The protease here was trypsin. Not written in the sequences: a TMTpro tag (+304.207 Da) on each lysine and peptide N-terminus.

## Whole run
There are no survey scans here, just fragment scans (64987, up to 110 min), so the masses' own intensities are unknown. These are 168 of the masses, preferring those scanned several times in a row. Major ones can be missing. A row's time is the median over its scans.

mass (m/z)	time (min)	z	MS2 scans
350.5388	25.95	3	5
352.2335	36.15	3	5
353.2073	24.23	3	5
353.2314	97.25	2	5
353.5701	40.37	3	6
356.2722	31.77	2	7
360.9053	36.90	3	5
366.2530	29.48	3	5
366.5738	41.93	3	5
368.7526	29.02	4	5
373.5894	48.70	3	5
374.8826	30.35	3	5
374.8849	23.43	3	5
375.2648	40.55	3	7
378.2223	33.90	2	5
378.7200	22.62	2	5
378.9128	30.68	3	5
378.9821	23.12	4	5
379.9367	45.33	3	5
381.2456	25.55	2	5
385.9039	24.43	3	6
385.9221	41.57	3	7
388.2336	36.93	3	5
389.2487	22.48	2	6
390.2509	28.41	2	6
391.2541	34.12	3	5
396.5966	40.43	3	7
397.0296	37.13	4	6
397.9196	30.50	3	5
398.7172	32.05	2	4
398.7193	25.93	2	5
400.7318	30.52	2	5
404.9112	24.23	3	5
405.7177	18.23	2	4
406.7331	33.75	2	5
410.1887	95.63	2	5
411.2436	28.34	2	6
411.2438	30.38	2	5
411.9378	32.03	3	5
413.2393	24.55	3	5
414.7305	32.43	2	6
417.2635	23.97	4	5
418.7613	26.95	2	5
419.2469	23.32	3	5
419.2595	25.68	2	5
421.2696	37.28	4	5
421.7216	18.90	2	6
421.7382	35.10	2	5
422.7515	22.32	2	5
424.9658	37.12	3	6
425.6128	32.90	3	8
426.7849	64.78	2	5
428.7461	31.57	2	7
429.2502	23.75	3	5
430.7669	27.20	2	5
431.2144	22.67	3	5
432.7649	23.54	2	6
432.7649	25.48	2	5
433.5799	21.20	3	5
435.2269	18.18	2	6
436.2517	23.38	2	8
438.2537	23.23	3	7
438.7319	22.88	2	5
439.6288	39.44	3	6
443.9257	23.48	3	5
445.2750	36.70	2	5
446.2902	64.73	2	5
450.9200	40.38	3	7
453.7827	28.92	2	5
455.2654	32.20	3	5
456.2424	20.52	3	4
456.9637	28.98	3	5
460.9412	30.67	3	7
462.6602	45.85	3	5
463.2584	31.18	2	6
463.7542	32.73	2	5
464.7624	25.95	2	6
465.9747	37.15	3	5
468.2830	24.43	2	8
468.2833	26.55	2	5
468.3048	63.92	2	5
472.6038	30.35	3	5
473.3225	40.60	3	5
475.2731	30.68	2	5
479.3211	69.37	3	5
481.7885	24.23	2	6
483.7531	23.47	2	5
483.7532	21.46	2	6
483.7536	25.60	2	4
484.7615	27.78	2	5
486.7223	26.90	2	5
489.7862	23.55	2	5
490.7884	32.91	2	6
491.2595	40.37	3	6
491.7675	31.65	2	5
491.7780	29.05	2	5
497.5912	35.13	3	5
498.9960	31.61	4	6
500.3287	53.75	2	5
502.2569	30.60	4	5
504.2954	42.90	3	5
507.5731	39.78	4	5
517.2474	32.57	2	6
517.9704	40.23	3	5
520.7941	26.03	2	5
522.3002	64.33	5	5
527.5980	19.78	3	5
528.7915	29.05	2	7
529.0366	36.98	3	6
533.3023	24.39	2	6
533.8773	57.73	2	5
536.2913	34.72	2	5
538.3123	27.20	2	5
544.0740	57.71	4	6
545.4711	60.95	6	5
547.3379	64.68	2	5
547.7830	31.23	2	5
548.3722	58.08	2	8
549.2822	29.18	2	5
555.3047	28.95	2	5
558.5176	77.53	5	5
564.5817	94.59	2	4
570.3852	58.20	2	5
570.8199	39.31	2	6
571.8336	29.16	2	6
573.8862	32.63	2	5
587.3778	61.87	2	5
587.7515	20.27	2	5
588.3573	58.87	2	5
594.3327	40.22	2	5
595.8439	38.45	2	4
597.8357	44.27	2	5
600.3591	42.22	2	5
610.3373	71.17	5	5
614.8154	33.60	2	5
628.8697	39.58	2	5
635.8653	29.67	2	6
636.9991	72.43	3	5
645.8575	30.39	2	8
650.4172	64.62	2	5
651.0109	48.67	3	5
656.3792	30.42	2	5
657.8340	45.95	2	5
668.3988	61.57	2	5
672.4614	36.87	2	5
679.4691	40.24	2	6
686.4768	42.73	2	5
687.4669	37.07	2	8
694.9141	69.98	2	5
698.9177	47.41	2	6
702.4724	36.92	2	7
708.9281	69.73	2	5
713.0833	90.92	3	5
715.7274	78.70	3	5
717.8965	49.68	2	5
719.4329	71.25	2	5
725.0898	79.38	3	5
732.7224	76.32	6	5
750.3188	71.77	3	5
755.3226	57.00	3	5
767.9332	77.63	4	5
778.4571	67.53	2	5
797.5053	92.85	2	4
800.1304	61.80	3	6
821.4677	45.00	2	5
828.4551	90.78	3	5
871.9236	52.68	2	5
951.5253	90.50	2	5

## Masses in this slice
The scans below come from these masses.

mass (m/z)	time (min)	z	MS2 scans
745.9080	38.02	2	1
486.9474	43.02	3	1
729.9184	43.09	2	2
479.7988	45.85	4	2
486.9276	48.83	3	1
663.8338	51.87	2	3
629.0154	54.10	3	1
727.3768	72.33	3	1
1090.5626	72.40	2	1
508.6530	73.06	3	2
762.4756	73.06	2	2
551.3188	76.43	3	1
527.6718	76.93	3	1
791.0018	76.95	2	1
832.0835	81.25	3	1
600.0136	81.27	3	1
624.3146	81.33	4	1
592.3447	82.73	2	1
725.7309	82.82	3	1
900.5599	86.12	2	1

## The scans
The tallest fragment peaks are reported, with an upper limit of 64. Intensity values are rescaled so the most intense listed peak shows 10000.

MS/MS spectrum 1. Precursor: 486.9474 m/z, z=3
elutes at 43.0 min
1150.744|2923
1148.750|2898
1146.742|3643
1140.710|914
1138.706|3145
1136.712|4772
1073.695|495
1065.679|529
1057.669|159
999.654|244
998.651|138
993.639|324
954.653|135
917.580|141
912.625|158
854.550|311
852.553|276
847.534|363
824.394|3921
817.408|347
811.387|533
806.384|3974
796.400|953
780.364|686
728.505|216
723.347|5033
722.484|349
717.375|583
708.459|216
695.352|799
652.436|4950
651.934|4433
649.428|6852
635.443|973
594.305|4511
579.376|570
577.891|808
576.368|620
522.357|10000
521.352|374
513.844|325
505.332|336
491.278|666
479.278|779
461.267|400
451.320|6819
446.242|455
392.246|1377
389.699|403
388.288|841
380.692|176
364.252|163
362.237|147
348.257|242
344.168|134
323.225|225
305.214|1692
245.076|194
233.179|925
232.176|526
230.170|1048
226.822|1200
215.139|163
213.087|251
Shortlist:
#1 SSDETIAK (prob. 0.99)
Peak assignments: 522.357: y2; 451.320: y1; 723.347: b4; 594.305: b3; 806.384: b5-18; 824.394: b5; 305.214: cleaved tag; 392.246: b1; 635.443: y3; 796.400: a5; 695.352: a4; 479.278: b2; 461.267: b2-18; 505.332: y2-17; 245.076: int(DE); 215.139: int(TI); 364.252: a1

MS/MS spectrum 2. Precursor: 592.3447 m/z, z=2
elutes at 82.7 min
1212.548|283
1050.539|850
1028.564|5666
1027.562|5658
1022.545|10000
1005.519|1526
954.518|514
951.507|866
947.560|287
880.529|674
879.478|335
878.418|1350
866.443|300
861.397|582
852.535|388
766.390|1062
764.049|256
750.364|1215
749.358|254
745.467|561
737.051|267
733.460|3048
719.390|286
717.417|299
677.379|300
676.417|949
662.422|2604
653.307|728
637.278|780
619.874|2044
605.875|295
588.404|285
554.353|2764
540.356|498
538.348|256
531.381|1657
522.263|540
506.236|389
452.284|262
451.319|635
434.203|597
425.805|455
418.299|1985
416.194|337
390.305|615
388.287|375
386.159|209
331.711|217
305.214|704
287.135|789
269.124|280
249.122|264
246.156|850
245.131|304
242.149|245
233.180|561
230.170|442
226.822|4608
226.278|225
Shortlist:
#1 LLMAFER (prob. 0.95)
Peak assignments: 733.460: b4; 662.422: b3; 418.299: b1; 531.381: b2; 766.390: y6; 287.135: y2-17; 653.307: y5; 305.214: cleaved tag; 880.529: b5; 390.305: a1; 434.203: y3-17; 522.263: y4; 852.535: a5; 749.358: y6-17

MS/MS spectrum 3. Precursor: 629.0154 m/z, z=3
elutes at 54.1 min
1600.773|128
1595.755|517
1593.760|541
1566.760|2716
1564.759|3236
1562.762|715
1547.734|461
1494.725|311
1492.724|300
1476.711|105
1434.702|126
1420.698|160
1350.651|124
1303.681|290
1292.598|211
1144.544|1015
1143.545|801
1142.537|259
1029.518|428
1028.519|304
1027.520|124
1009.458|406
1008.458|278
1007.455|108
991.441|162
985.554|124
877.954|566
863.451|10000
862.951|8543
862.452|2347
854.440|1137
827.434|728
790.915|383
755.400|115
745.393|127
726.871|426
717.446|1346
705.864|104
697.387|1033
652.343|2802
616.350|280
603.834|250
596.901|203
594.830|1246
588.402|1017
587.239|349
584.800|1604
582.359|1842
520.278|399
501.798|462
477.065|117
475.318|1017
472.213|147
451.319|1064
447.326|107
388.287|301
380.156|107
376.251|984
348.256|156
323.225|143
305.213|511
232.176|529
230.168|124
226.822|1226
Shortlist:
#1 AVLEERADDMK (prob. 0.99)
Peak assignments: 652.343: b9^2; 582.359: y2; 584.800: y7^2; 717.446: b4; 594.830: b8^2; 451.319: y1; 697.387: y3; 475.318: b2; 588.402: b3; 376.251: b1; 305.213: cleaved tag; 501.798: b6^2; 520.278: y6^2; 1303.681: b9; 348.256: a1; 472.213: int(ERAD); 985.554: b6-17; 755.400: y10^2; 447.326: a2; 705.864: y9^2

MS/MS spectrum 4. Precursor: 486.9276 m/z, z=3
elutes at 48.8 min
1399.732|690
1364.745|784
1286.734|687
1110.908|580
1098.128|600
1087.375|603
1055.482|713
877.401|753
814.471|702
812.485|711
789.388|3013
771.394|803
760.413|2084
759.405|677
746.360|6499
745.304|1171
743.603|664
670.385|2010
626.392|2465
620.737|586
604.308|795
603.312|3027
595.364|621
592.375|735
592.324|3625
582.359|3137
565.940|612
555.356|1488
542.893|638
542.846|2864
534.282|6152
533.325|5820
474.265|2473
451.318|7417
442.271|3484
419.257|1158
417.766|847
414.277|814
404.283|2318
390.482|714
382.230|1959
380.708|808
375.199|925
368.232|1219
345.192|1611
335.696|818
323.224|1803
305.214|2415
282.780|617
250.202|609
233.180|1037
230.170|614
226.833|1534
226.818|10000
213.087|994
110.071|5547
Shortlist:
#1 VEHWEVAER (prob. 0.98)
Peak assignments: 533.325: b2; 110.071: immonium H; 603.312: y5; 789.388: y6; 474.265: y4; 305.214: cleaved tag; 404.283: b1; 670.385: b3; 375.199: y3; 335.696: b3^2; 1055.482: y8

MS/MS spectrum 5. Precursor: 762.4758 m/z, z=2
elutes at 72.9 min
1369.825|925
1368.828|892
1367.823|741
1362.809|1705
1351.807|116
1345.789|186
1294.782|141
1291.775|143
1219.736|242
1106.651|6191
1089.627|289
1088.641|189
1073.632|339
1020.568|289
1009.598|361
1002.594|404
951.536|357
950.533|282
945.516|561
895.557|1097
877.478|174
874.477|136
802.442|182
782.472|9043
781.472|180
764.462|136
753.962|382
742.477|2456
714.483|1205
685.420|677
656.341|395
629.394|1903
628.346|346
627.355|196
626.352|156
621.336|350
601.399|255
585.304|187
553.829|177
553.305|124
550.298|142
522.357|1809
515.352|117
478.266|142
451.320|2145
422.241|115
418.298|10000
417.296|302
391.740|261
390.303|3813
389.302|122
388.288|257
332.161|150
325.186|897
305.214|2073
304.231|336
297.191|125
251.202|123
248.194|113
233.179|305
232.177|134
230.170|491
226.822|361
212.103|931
Shortlist:
#1 LPNLPYAK (prob. 0.99)
Peak assignments: 418.298: b1; 782.472: y4; 1106.651: y7; 390.303: a1; 742.477: b4; 451.320: y1; 305.214: cleaved tag; 629.394: b3; 522.357: y2; 714.483: a4; 895.557: y5; 212.103: int(PN); 325.186: int(PNL); 685.420: y3; 1002.594: b6; 656.341: int(PNLPYA); 753.962: p-17^2; 1009.598: y6; 1073.632: b7; 1089.627: y7-17; 391.740: y4^2; 601.399: a3; 585.304: int(PNLPY); 553.829: y7^2; 332.161: int(PYA); 764.462: y4-18; 515.352: b2; 422.241: int(PNLP)

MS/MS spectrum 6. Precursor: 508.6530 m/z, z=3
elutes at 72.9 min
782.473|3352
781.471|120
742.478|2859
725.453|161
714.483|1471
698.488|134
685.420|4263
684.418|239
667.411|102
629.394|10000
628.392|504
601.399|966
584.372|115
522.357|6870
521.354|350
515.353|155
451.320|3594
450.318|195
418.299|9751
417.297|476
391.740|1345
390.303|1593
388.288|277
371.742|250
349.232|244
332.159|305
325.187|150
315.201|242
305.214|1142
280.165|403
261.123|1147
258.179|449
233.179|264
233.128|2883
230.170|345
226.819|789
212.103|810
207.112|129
The same neutral mass as scan 5, at another charge and at about the same time. The peaks in common include that scan's b2, b3, b4, y1, y2, y3, y4 and y4^2.
Shortlist:
#1 LPNLPYAK (prob. 0.99)
Peak assignments: 629.394: b3; 418.299: b1; 522.357: y2; 685.420: y3; 451.320: y1; 782.473: y4; 233.128: int(PY-28); 742.478: b4; 390.303: a1; 714.483: a4; 391.740: y4^2; 261.123: int(PY); 305.214: cleaved tag; 601.399: a3; 212.103: int(PN); 332.159: int(PYA); 725.453: b4-17; 515.353: b2; 325.187: int(PNL); 667.411: y3-18

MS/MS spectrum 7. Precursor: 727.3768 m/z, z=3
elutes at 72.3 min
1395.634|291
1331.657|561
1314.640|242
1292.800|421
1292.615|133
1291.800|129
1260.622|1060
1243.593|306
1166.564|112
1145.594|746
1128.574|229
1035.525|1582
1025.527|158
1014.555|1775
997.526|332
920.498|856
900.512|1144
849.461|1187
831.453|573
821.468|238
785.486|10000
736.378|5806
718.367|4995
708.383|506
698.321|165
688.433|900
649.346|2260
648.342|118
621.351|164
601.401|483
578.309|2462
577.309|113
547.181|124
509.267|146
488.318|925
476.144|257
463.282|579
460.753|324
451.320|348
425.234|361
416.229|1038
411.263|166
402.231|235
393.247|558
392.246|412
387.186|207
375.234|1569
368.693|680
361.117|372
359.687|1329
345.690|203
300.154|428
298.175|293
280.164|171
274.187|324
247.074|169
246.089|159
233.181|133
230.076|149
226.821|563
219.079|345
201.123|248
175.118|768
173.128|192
Shortlist:
#1 SADASLADMNDPSLITVR (prob. 0.99)
Peak assignments: 785.486: y7; 736.378: b5; 718.367: b5-18; 578.309: b3; 649.346: b4; 1014.555: y9; 1035.525: b8; 375.234: y3; 849.461: b6; 900.512: y8; 1260.622: y11; 488.318: y4; 688.433: y6; 920.498: b7; 175.118: y1; 1145.594: y10; 463.282: b2; 831.453: b6-18; 1331.657: y12; 393.247: y7^2; 708.383: a5; 601.401: y5; 300.154: int(LAD); 392.246: b1; 361.117: int(DMN); 219.079: int(DM-28); 997.526: y9-17; 274.187: y2; 1243.593: y11-17; 298.175: int(PSL); 1395.634: b11; 476.144: int(DMND); 201.123: int(SL); 1314.640: y12-17; 821.468: a6; 1128.574: y10-17; 387.186: int(DASL); 173.128: int(SL-28); 280.164: int(PSL-18); 247.074: int(DM); 621.351: a4; 246.089: int(MN); 230.076: int(ND); 1166.564: b9

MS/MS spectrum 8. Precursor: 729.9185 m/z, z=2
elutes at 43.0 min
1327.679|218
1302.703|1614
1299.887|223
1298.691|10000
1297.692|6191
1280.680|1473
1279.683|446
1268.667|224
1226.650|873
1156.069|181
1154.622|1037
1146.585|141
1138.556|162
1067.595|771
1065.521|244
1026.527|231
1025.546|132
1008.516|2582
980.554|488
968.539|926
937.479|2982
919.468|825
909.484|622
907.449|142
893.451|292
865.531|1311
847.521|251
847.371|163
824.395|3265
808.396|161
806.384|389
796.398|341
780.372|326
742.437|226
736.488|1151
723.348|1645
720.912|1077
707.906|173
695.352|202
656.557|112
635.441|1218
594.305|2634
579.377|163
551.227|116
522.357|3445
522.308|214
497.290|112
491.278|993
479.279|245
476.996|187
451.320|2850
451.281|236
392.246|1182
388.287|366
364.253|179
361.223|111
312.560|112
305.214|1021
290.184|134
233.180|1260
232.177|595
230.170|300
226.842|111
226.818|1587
Same neutral mass as scan 1, at another charge and at about the same time. Shared peaks include that scan's b1, b2, b3, b4, b5, y1, y2 and y3.
Shortlist:
#1 SSDETIAK (prob. 0.99)
Peak assignments: 522.357: y2; 824.395: b5; 937.479: b6; 451.320: y1; 594.305: b3; 1008.516: b7; 723.348: b4; 865.531: y5; 635.441: y3; 392.246: b1; 736.488: y4; 720.912: p-18^2; 305.214: cleaved tag; 919.468: b6-18; 1067.595: y7; 909.484: a6; 980.554: y6; 806.384: b5-18; 796.398: a5; 847.521: y5-18; 479.279: b2; 451.281: a2; 695.352: a4; 364.253: a1

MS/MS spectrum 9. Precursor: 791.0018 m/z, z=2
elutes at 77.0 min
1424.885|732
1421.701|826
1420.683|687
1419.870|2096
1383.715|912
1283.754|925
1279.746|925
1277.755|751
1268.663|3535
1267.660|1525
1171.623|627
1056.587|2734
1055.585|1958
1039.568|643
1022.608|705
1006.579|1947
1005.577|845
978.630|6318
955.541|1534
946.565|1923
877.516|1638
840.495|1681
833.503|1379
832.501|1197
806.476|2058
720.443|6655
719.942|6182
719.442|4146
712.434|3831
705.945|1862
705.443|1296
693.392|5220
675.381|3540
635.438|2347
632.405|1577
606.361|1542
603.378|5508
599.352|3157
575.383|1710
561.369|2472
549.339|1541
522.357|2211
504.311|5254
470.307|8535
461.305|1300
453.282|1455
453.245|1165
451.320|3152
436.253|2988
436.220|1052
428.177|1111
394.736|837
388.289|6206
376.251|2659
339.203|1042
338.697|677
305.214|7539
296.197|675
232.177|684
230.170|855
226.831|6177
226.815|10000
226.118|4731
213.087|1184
Shortlist:
#1 AQVPFVIAK (prob. 0.98)
Peak assignments: 305.214: cleaved tag; 978.630: y6; 603.378: b3; 504.311: b2; 451.320: y1; 376.251: b1; 635.438: y3; 522.357: y2; 946.565: b6; 575.383: a3
Probably co-isolated: MLGSLAQKPQINPDTNQLEPVVR, 4+, precursor 789.95. Ions: 470.307: y4; 549.339: b2; 599.352: y5; 606.361: b3; 693.392: b4; 712.434: y6; 806.476: b5; 840.495: y7; 877.516: b6; 1005.577: b7; 1055.585: y9; 1267.660: y11

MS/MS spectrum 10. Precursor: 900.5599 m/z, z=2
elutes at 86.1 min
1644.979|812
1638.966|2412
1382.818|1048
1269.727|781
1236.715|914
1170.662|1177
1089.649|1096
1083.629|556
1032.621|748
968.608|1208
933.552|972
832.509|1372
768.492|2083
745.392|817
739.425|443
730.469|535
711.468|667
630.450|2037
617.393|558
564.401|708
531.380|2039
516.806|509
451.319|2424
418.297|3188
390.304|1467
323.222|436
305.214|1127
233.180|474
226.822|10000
Shortlist:
#1 ILVSDTVGFIK (prob. 0.99)
Peak assignments: 418.297: b1; 451.319: y1; 768.492: y4; 531.380: b2; 630.450: b3; 390.304: a1; 832.509: b5; 968.608: y6; 1170.662: y8; 305.214: cleaved tag; 1089.649: b8; 1382.818: y10; 933.552: b6; 1236.715: b9; 1269.727: y9; 1032.621: b7; 564.401: y2; 711.468: y3; 1083.629: y7

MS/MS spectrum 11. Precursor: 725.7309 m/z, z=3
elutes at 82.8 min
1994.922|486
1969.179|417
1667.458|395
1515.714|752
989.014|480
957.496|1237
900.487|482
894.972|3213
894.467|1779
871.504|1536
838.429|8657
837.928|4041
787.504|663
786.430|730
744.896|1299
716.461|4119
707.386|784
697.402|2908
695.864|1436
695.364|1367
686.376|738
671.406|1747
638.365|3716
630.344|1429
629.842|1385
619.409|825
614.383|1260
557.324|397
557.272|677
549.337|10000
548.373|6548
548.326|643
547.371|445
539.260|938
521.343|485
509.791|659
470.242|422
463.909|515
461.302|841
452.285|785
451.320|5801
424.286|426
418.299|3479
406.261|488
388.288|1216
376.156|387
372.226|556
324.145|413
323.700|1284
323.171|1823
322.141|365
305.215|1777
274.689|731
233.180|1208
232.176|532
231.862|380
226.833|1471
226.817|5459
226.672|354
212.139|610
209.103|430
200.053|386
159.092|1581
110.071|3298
Shortlist:
#1 LMPPQFSLGNDGYK (prob. 0.99)
Peak assignments: 549.337: b2; 451.320: y1; 418.299: b1; 323.171: int(PPQ); 305.215: cleaved tag; 671.406: y3; 871.504: b5; 614.383: y2; 957.496: y6; 786.430: y4; 557.272: int(PPQFS); 521.343: a2; 470.242: y6-18^2

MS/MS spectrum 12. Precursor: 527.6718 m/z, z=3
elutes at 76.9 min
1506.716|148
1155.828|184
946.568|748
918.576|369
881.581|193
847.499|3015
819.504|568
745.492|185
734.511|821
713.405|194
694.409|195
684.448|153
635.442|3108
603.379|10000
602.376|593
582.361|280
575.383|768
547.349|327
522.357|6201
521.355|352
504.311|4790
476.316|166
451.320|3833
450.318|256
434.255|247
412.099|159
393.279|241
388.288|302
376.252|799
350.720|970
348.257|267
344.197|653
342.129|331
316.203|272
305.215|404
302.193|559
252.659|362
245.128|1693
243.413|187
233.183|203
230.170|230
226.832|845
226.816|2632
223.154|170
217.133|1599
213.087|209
The same neutral mass as scan 9, in a different charge state and at about the same time. Shared peaks include scan 9's b1, b2, b3, b6, y1, y2 and y3.
Shortlist:
#1 AQVPFVIAK (prob. 0.99)
Peak assignments: 603.379: b3; 522.357: y2; 504.311: b2; 451.320: y1; 635.442: y3; 847.499: b5; 245.128: int(PF); 217.133: int(PF-28); 734.511: y4; 376.252: b1; 575.383: a3; 946.568: b6; 344.197: int(VPF); 819.504: a5; 305.215: cleaved tag; 918.576: a6; 348.257: a1; 881.581: y5; 476.316: a2

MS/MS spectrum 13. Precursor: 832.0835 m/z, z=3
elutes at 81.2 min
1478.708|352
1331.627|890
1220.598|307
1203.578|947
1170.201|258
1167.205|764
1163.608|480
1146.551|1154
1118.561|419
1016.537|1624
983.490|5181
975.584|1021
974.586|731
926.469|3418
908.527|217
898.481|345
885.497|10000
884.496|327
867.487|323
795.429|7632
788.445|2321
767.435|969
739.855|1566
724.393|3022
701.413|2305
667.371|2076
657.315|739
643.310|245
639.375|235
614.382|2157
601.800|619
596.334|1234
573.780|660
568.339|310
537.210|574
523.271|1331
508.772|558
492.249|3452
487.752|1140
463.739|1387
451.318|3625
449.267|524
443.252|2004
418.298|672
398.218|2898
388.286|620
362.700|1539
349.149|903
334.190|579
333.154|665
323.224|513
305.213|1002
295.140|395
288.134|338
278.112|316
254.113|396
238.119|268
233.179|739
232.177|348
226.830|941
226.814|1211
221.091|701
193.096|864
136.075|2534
Shortlist:
#1 GSFAGAMGYGQFMPSSYK (prob. 0.99)
Peak assignments: 885.497: y5; 795.429: b6; 983.490: b8; 451.318: y1; 926.469: b7; 724.393: b5; 136.075: immonium Y; 788.445: y4; 701.413: y3; 614.382: y2; 667.371: b4; 443.252: y5^2; 1016.537: y6; 596.334: b3; 1146.551: b9; 305.213: cleaved tag; 767.435: a6; 1203.578: b10; 349.149: int(YGQ); 1331.627: b11; 193.096: int(GY-28); 221.091: int(GY); 333.154: int(GQF); 508.772: y6^2; 449.267: b2; 1163.608: y7; 1118.561: a9; 1478.708: b12; 898.481: a7; 867.487: y5-18; 278.112: int(GYG); 568.339: a3; 639.375: a4

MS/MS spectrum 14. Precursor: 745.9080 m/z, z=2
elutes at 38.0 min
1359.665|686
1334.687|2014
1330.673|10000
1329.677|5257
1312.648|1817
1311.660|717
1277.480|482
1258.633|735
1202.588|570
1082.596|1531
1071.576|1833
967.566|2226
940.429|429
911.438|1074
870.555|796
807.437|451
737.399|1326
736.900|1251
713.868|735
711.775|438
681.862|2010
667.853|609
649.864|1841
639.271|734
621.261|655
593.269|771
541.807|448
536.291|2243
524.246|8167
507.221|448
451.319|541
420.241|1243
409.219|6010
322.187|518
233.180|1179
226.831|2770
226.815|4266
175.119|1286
Shortlist:
#1 DKN[+0.9840]DSFR (prob. 0.99)
Peak assignments: 524.246: y4; 409.219: y3; 536.291: y6^2; 967.566: b3; 1071.576: y6; 1082.596: b4; 737.399: p-17^2; 175.119: y1; 736.900: p-18^2; 420.241: b1; 639.271: y5; 621.261: y5-18; 322.187: y2; 507.221: y4-17; 541.807: b4^2

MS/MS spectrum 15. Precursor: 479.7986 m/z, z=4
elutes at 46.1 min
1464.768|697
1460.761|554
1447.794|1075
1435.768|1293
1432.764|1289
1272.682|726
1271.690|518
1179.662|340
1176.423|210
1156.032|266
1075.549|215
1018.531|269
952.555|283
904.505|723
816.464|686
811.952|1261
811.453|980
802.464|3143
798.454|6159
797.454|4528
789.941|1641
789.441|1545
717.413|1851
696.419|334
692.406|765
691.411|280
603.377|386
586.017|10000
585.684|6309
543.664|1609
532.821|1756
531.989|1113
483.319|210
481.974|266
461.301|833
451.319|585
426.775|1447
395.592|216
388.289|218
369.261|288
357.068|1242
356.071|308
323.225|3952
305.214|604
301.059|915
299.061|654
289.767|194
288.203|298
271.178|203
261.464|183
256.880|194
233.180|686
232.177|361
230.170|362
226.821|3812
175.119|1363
Shortlist:
#1 KDAGKESLR (prob. 0.55)
Peak assignments: 532.821: y7^2; 543.664: b7^3; 426.775: b2^2; 175.119: y1; 305.214: cleaved tag; 1179.662: y8; 288.203: y2; 369.261: b1^2; 271.178: y2-17

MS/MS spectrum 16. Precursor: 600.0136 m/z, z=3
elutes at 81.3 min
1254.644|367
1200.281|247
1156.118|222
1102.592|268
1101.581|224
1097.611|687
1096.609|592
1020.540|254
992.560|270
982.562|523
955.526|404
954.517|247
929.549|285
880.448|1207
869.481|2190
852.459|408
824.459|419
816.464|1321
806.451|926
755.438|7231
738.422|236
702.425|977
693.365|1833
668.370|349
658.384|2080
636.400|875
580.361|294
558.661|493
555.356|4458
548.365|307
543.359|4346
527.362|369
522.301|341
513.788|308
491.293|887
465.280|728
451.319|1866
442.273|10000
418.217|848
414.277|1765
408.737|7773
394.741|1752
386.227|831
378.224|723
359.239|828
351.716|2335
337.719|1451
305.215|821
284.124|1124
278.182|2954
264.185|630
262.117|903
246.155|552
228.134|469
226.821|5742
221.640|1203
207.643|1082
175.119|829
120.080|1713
Shortlist:
#1 HLFNLNPDAILAR (prob. 0.99)
Peak assignments: 442.273: b1; 408.737: b4^2; 755.438: y7; 555.356: b2; 543.359: y5; 278.182: b2^2; 351.716: b3^2; 869.481: y8; 658.384: y6; 414.277: a1; 120.080: immonium F; 816.464: b4; 221.640: b1^2; 284.124: int(PDA); 702.425: b3; 262.117: int(FN); 175.119: y1; 359.239: y3; 305.215: cleaved tag; 465.280: b5^2; 378.224: y7^2; 1097.611: y10 M+1; 1096.609: y10; 246.155: y2; 982.562: y9; 228.134: int(NL); 852.459: y8-17; 527.362: a2; 522.301: b6^2; 513.788: b6-17^2; 929.549: b5

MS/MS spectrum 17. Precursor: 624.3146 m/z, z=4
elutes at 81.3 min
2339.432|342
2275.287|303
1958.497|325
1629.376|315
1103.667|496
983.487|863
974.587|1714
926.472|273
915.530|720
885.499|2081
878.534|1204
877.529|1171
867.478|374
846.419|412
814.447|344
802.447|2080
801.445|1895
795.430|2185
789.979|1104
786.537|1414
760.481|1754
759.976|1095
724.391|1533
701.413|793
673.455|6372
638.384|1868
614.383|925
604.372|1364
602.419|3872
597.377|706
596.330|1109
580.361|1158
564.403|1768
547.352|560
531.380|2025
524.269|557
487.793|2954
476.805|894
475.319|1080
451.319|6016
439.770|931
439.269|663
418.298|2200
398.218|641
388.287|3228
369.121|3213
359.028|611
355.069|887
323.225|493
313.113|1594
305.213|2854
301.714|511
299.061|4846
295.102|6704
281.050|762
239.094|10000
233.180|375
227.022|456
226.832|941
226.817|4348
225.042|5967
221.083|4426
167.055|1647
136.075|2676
The same neutral mass as scan 13, in a different charge state and at about the same time. The peaks in common include that scan's b5, b6, b7, b8, y1, y2, y3 and y5.
Shortlist:
#1 GSFAGAMGYGQFMPSSYK (prob. 0.99)
Peak assignments: 451.319: y1; 305.213: cleaved tag; 136.075: immonium Y; 795.430: b6; 885.499: y5; 724.391: b5; 596.330: b3; 614.383: y2; 983.487: b8; 701.413: y3; 926.472: b7
Probably co-isolated: LIAALEGNKPPSLEK, 4+, precursor 623.89. Ions: 531.380: b2; 580.361: y2; 602.419: b3; 673.455: b4; 786.537: b5; 877.529: y5; 974.587: y6

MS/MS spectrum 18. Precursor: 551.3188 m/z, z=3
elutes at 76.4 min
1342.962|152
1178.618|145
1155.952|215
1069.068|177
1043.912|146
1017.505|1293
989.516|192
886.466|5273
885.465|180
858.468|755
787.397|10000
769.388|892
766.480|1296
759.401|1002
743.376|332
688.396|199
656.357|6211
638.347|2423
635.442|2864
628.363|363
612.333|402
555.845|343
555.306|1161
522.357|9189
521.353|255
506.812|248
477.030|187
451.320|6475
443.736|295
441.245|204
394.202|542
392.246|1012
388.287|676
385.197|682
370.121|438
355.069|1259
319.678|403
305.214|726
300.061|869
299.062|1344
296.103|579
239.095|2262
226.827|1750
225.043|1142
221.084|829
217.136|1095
Shortlist:
#1 SYTMVMLAK (prob. 0.99)
Peak assignments: 787.397: b4; 522.357: y2; 451.320: y1; 656.357: b3; 886.466: b5; 635.442: y3; 638.347: b3-18; 766.480: y4; 1017.505: b6; 555.306: b2; 392.246: b1; 759.401: a4; 769.388: b4-18; 858.468: a5; 305.214: cleaved tag; 628.363: a3; 989.516: a6

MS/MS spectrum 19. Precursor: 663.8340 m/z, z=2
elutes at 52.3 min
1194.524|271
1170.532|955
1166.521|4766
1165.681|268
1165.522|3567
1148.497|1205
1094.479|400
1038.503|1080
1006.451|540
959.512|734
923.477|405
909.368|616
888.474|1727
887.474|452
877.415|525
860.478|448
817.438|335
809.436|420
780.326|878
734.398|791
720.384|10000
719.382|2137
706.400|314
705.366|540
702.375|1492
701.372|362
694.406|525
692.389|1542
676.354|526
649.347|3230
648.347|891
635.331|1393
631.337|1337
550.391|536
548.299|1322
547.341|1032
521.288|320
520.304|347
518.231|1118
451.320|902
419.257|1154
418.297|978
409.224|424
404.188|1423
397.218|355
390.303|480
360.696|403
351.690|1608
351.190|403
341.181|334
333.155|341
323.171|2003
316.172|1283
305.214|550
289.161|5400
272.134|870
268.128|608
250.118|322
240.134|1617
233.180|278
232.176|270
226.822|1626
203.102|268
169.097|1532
Shortlist:
#1 LEFN[+0.9840]NDNR (prob. 0.98)
Peak assignments: 289.161: y2; 404.188: y3; 518.231: y4; 1038.503: b6; 547.341: b2; 418.297: b1; 780.326: y6; 272.134: y2-17; 909.368: y7; 305.214: cleaved tag; 694.406: b3; 390.303: a1; 809.436: b4; 923.477: b5

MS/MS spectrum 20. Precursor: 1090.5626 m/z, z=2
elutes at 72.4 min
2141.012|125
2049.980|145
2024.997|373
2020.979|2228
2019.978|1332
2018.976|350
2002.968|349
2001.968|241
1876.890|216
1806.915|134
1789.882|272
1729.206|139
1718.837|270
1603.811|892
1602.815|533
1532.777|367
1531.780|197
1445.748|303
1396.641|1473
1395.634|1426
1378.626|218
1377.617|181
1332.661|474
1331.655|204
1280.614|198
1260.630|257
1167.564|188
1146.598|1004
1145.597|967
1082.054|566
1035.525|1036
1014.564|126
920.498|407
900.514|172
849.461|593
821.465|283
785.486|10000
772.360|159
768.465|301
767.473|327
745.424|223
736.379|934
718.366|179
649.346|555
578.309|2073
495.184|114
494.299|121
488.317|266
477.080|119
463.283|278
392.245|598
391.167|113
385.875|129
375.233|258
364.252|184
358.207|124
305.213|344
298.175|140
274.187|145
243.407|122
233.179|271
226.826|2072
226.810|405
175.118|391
Same neutral mass as scan 7, at another charge and at about the same time. Shared peaks include scan 7's y3, y4, y7, y8, y9, y10, y11 and y12.
Shortlist:
#1 SADASLADMNDPSLITVR (prob. 0.99)
Peak assignments: 785.486: y7; 578.309: b3; 1396.641: b11 M+1; 1395.634: b11; 1035.525: b8; 1146.598: y10 M+1; 1145.597: y10; 736.379: b5; 1603.811: y15 M+1; 392.245: b1; 849.461: b6; 1082.054: p-17^2; 649.346: b4; 1602.815: y15; 920.498: b7; 175.118: y1; 305.213: cleaved tag; 767.473: y7-18; 768.465: y7-17; 821.465: a6; 463.283: b2; 488.317: y4; 375.233: y3; 1260.630: y11; 1378.626: b11-18 M+1; 1331.655: y12; 1280.614: b10; 1531.780: y14; 364.252: a1; 1377.617: b11-18; 718.366: b5-18; 900.514: y8; 274.187: y2; 298.175: int(PSL); 1014.564: y9; 358.207: y3-17

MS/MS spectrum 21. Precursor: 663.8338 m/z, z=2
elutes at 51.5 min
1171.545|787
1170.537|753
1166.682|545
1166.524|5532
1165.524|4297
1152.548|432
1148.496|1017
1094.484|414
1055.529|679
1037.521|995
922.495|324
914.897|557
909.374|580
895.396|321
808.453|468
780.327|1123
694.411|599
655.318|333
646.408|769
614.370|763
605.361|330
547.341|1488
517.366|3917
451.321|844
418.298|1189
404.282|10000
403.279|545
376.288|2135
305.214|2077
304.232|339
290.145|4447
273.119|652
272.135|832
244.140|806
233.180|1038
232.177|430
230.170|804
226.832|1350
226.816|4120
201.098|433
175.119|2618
Same precursor as scan 19. A modification may sit on another residue here, which would move the fragments between the two sites. Shared peaks include scan 19's b1, b2, b3, y6 and y7.
Shortlist:
#1 LEFNNDN[+0.9840]R (prob. 0.99)
Peak assignments: 290.145: y2; 175.119: y1; 305.214: cleaved tag; 547.341: b2; 418.298: b1; 780.327: y6; 1037.521: b6; 272.135: y2-18; 273.119: y2-17; 694.411: b3; 909.374: y7; 808.453: b4; 1152.548: b7; 655.318: p-17^2; 922.495: b5

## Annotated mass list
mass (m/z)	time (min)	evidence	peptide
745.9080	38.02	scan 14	DKN[+0.9840]DSFR
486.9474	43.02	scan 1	SSDETIAK
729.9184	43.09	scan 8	SSDETIAK
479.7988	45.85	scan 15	KDAGKESLR (uncertain)
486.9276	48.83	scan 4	VEHWEVAER
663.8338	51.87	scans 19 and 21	LEFNNDN[+0.9840]R
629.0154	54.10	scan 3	AVLEERADDMK
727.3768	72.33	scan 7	SADASLADMNDPSLITVR
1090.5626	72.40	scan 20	SADASLADMNDPSLITVR
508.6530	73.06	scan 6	LPNLPYAK
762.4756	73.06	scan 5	LPNLPYAK
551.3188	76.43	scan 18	SYTMVMLAK
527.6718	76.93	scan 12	AQVPFVIAK
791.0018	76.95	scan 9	AQVPFVIAK
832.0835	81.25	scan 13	GSFAGAMGYGQFMPSSYK
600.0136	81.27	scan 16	HLFNLNPDAILAR
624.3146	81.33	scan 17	GSFAGAMGYGQFMPSSYK
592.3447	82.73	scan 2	LLMAFER
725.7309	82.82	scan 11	LMPPQFSLGNDGYK
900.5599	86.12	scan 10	ILVSDTVGFIK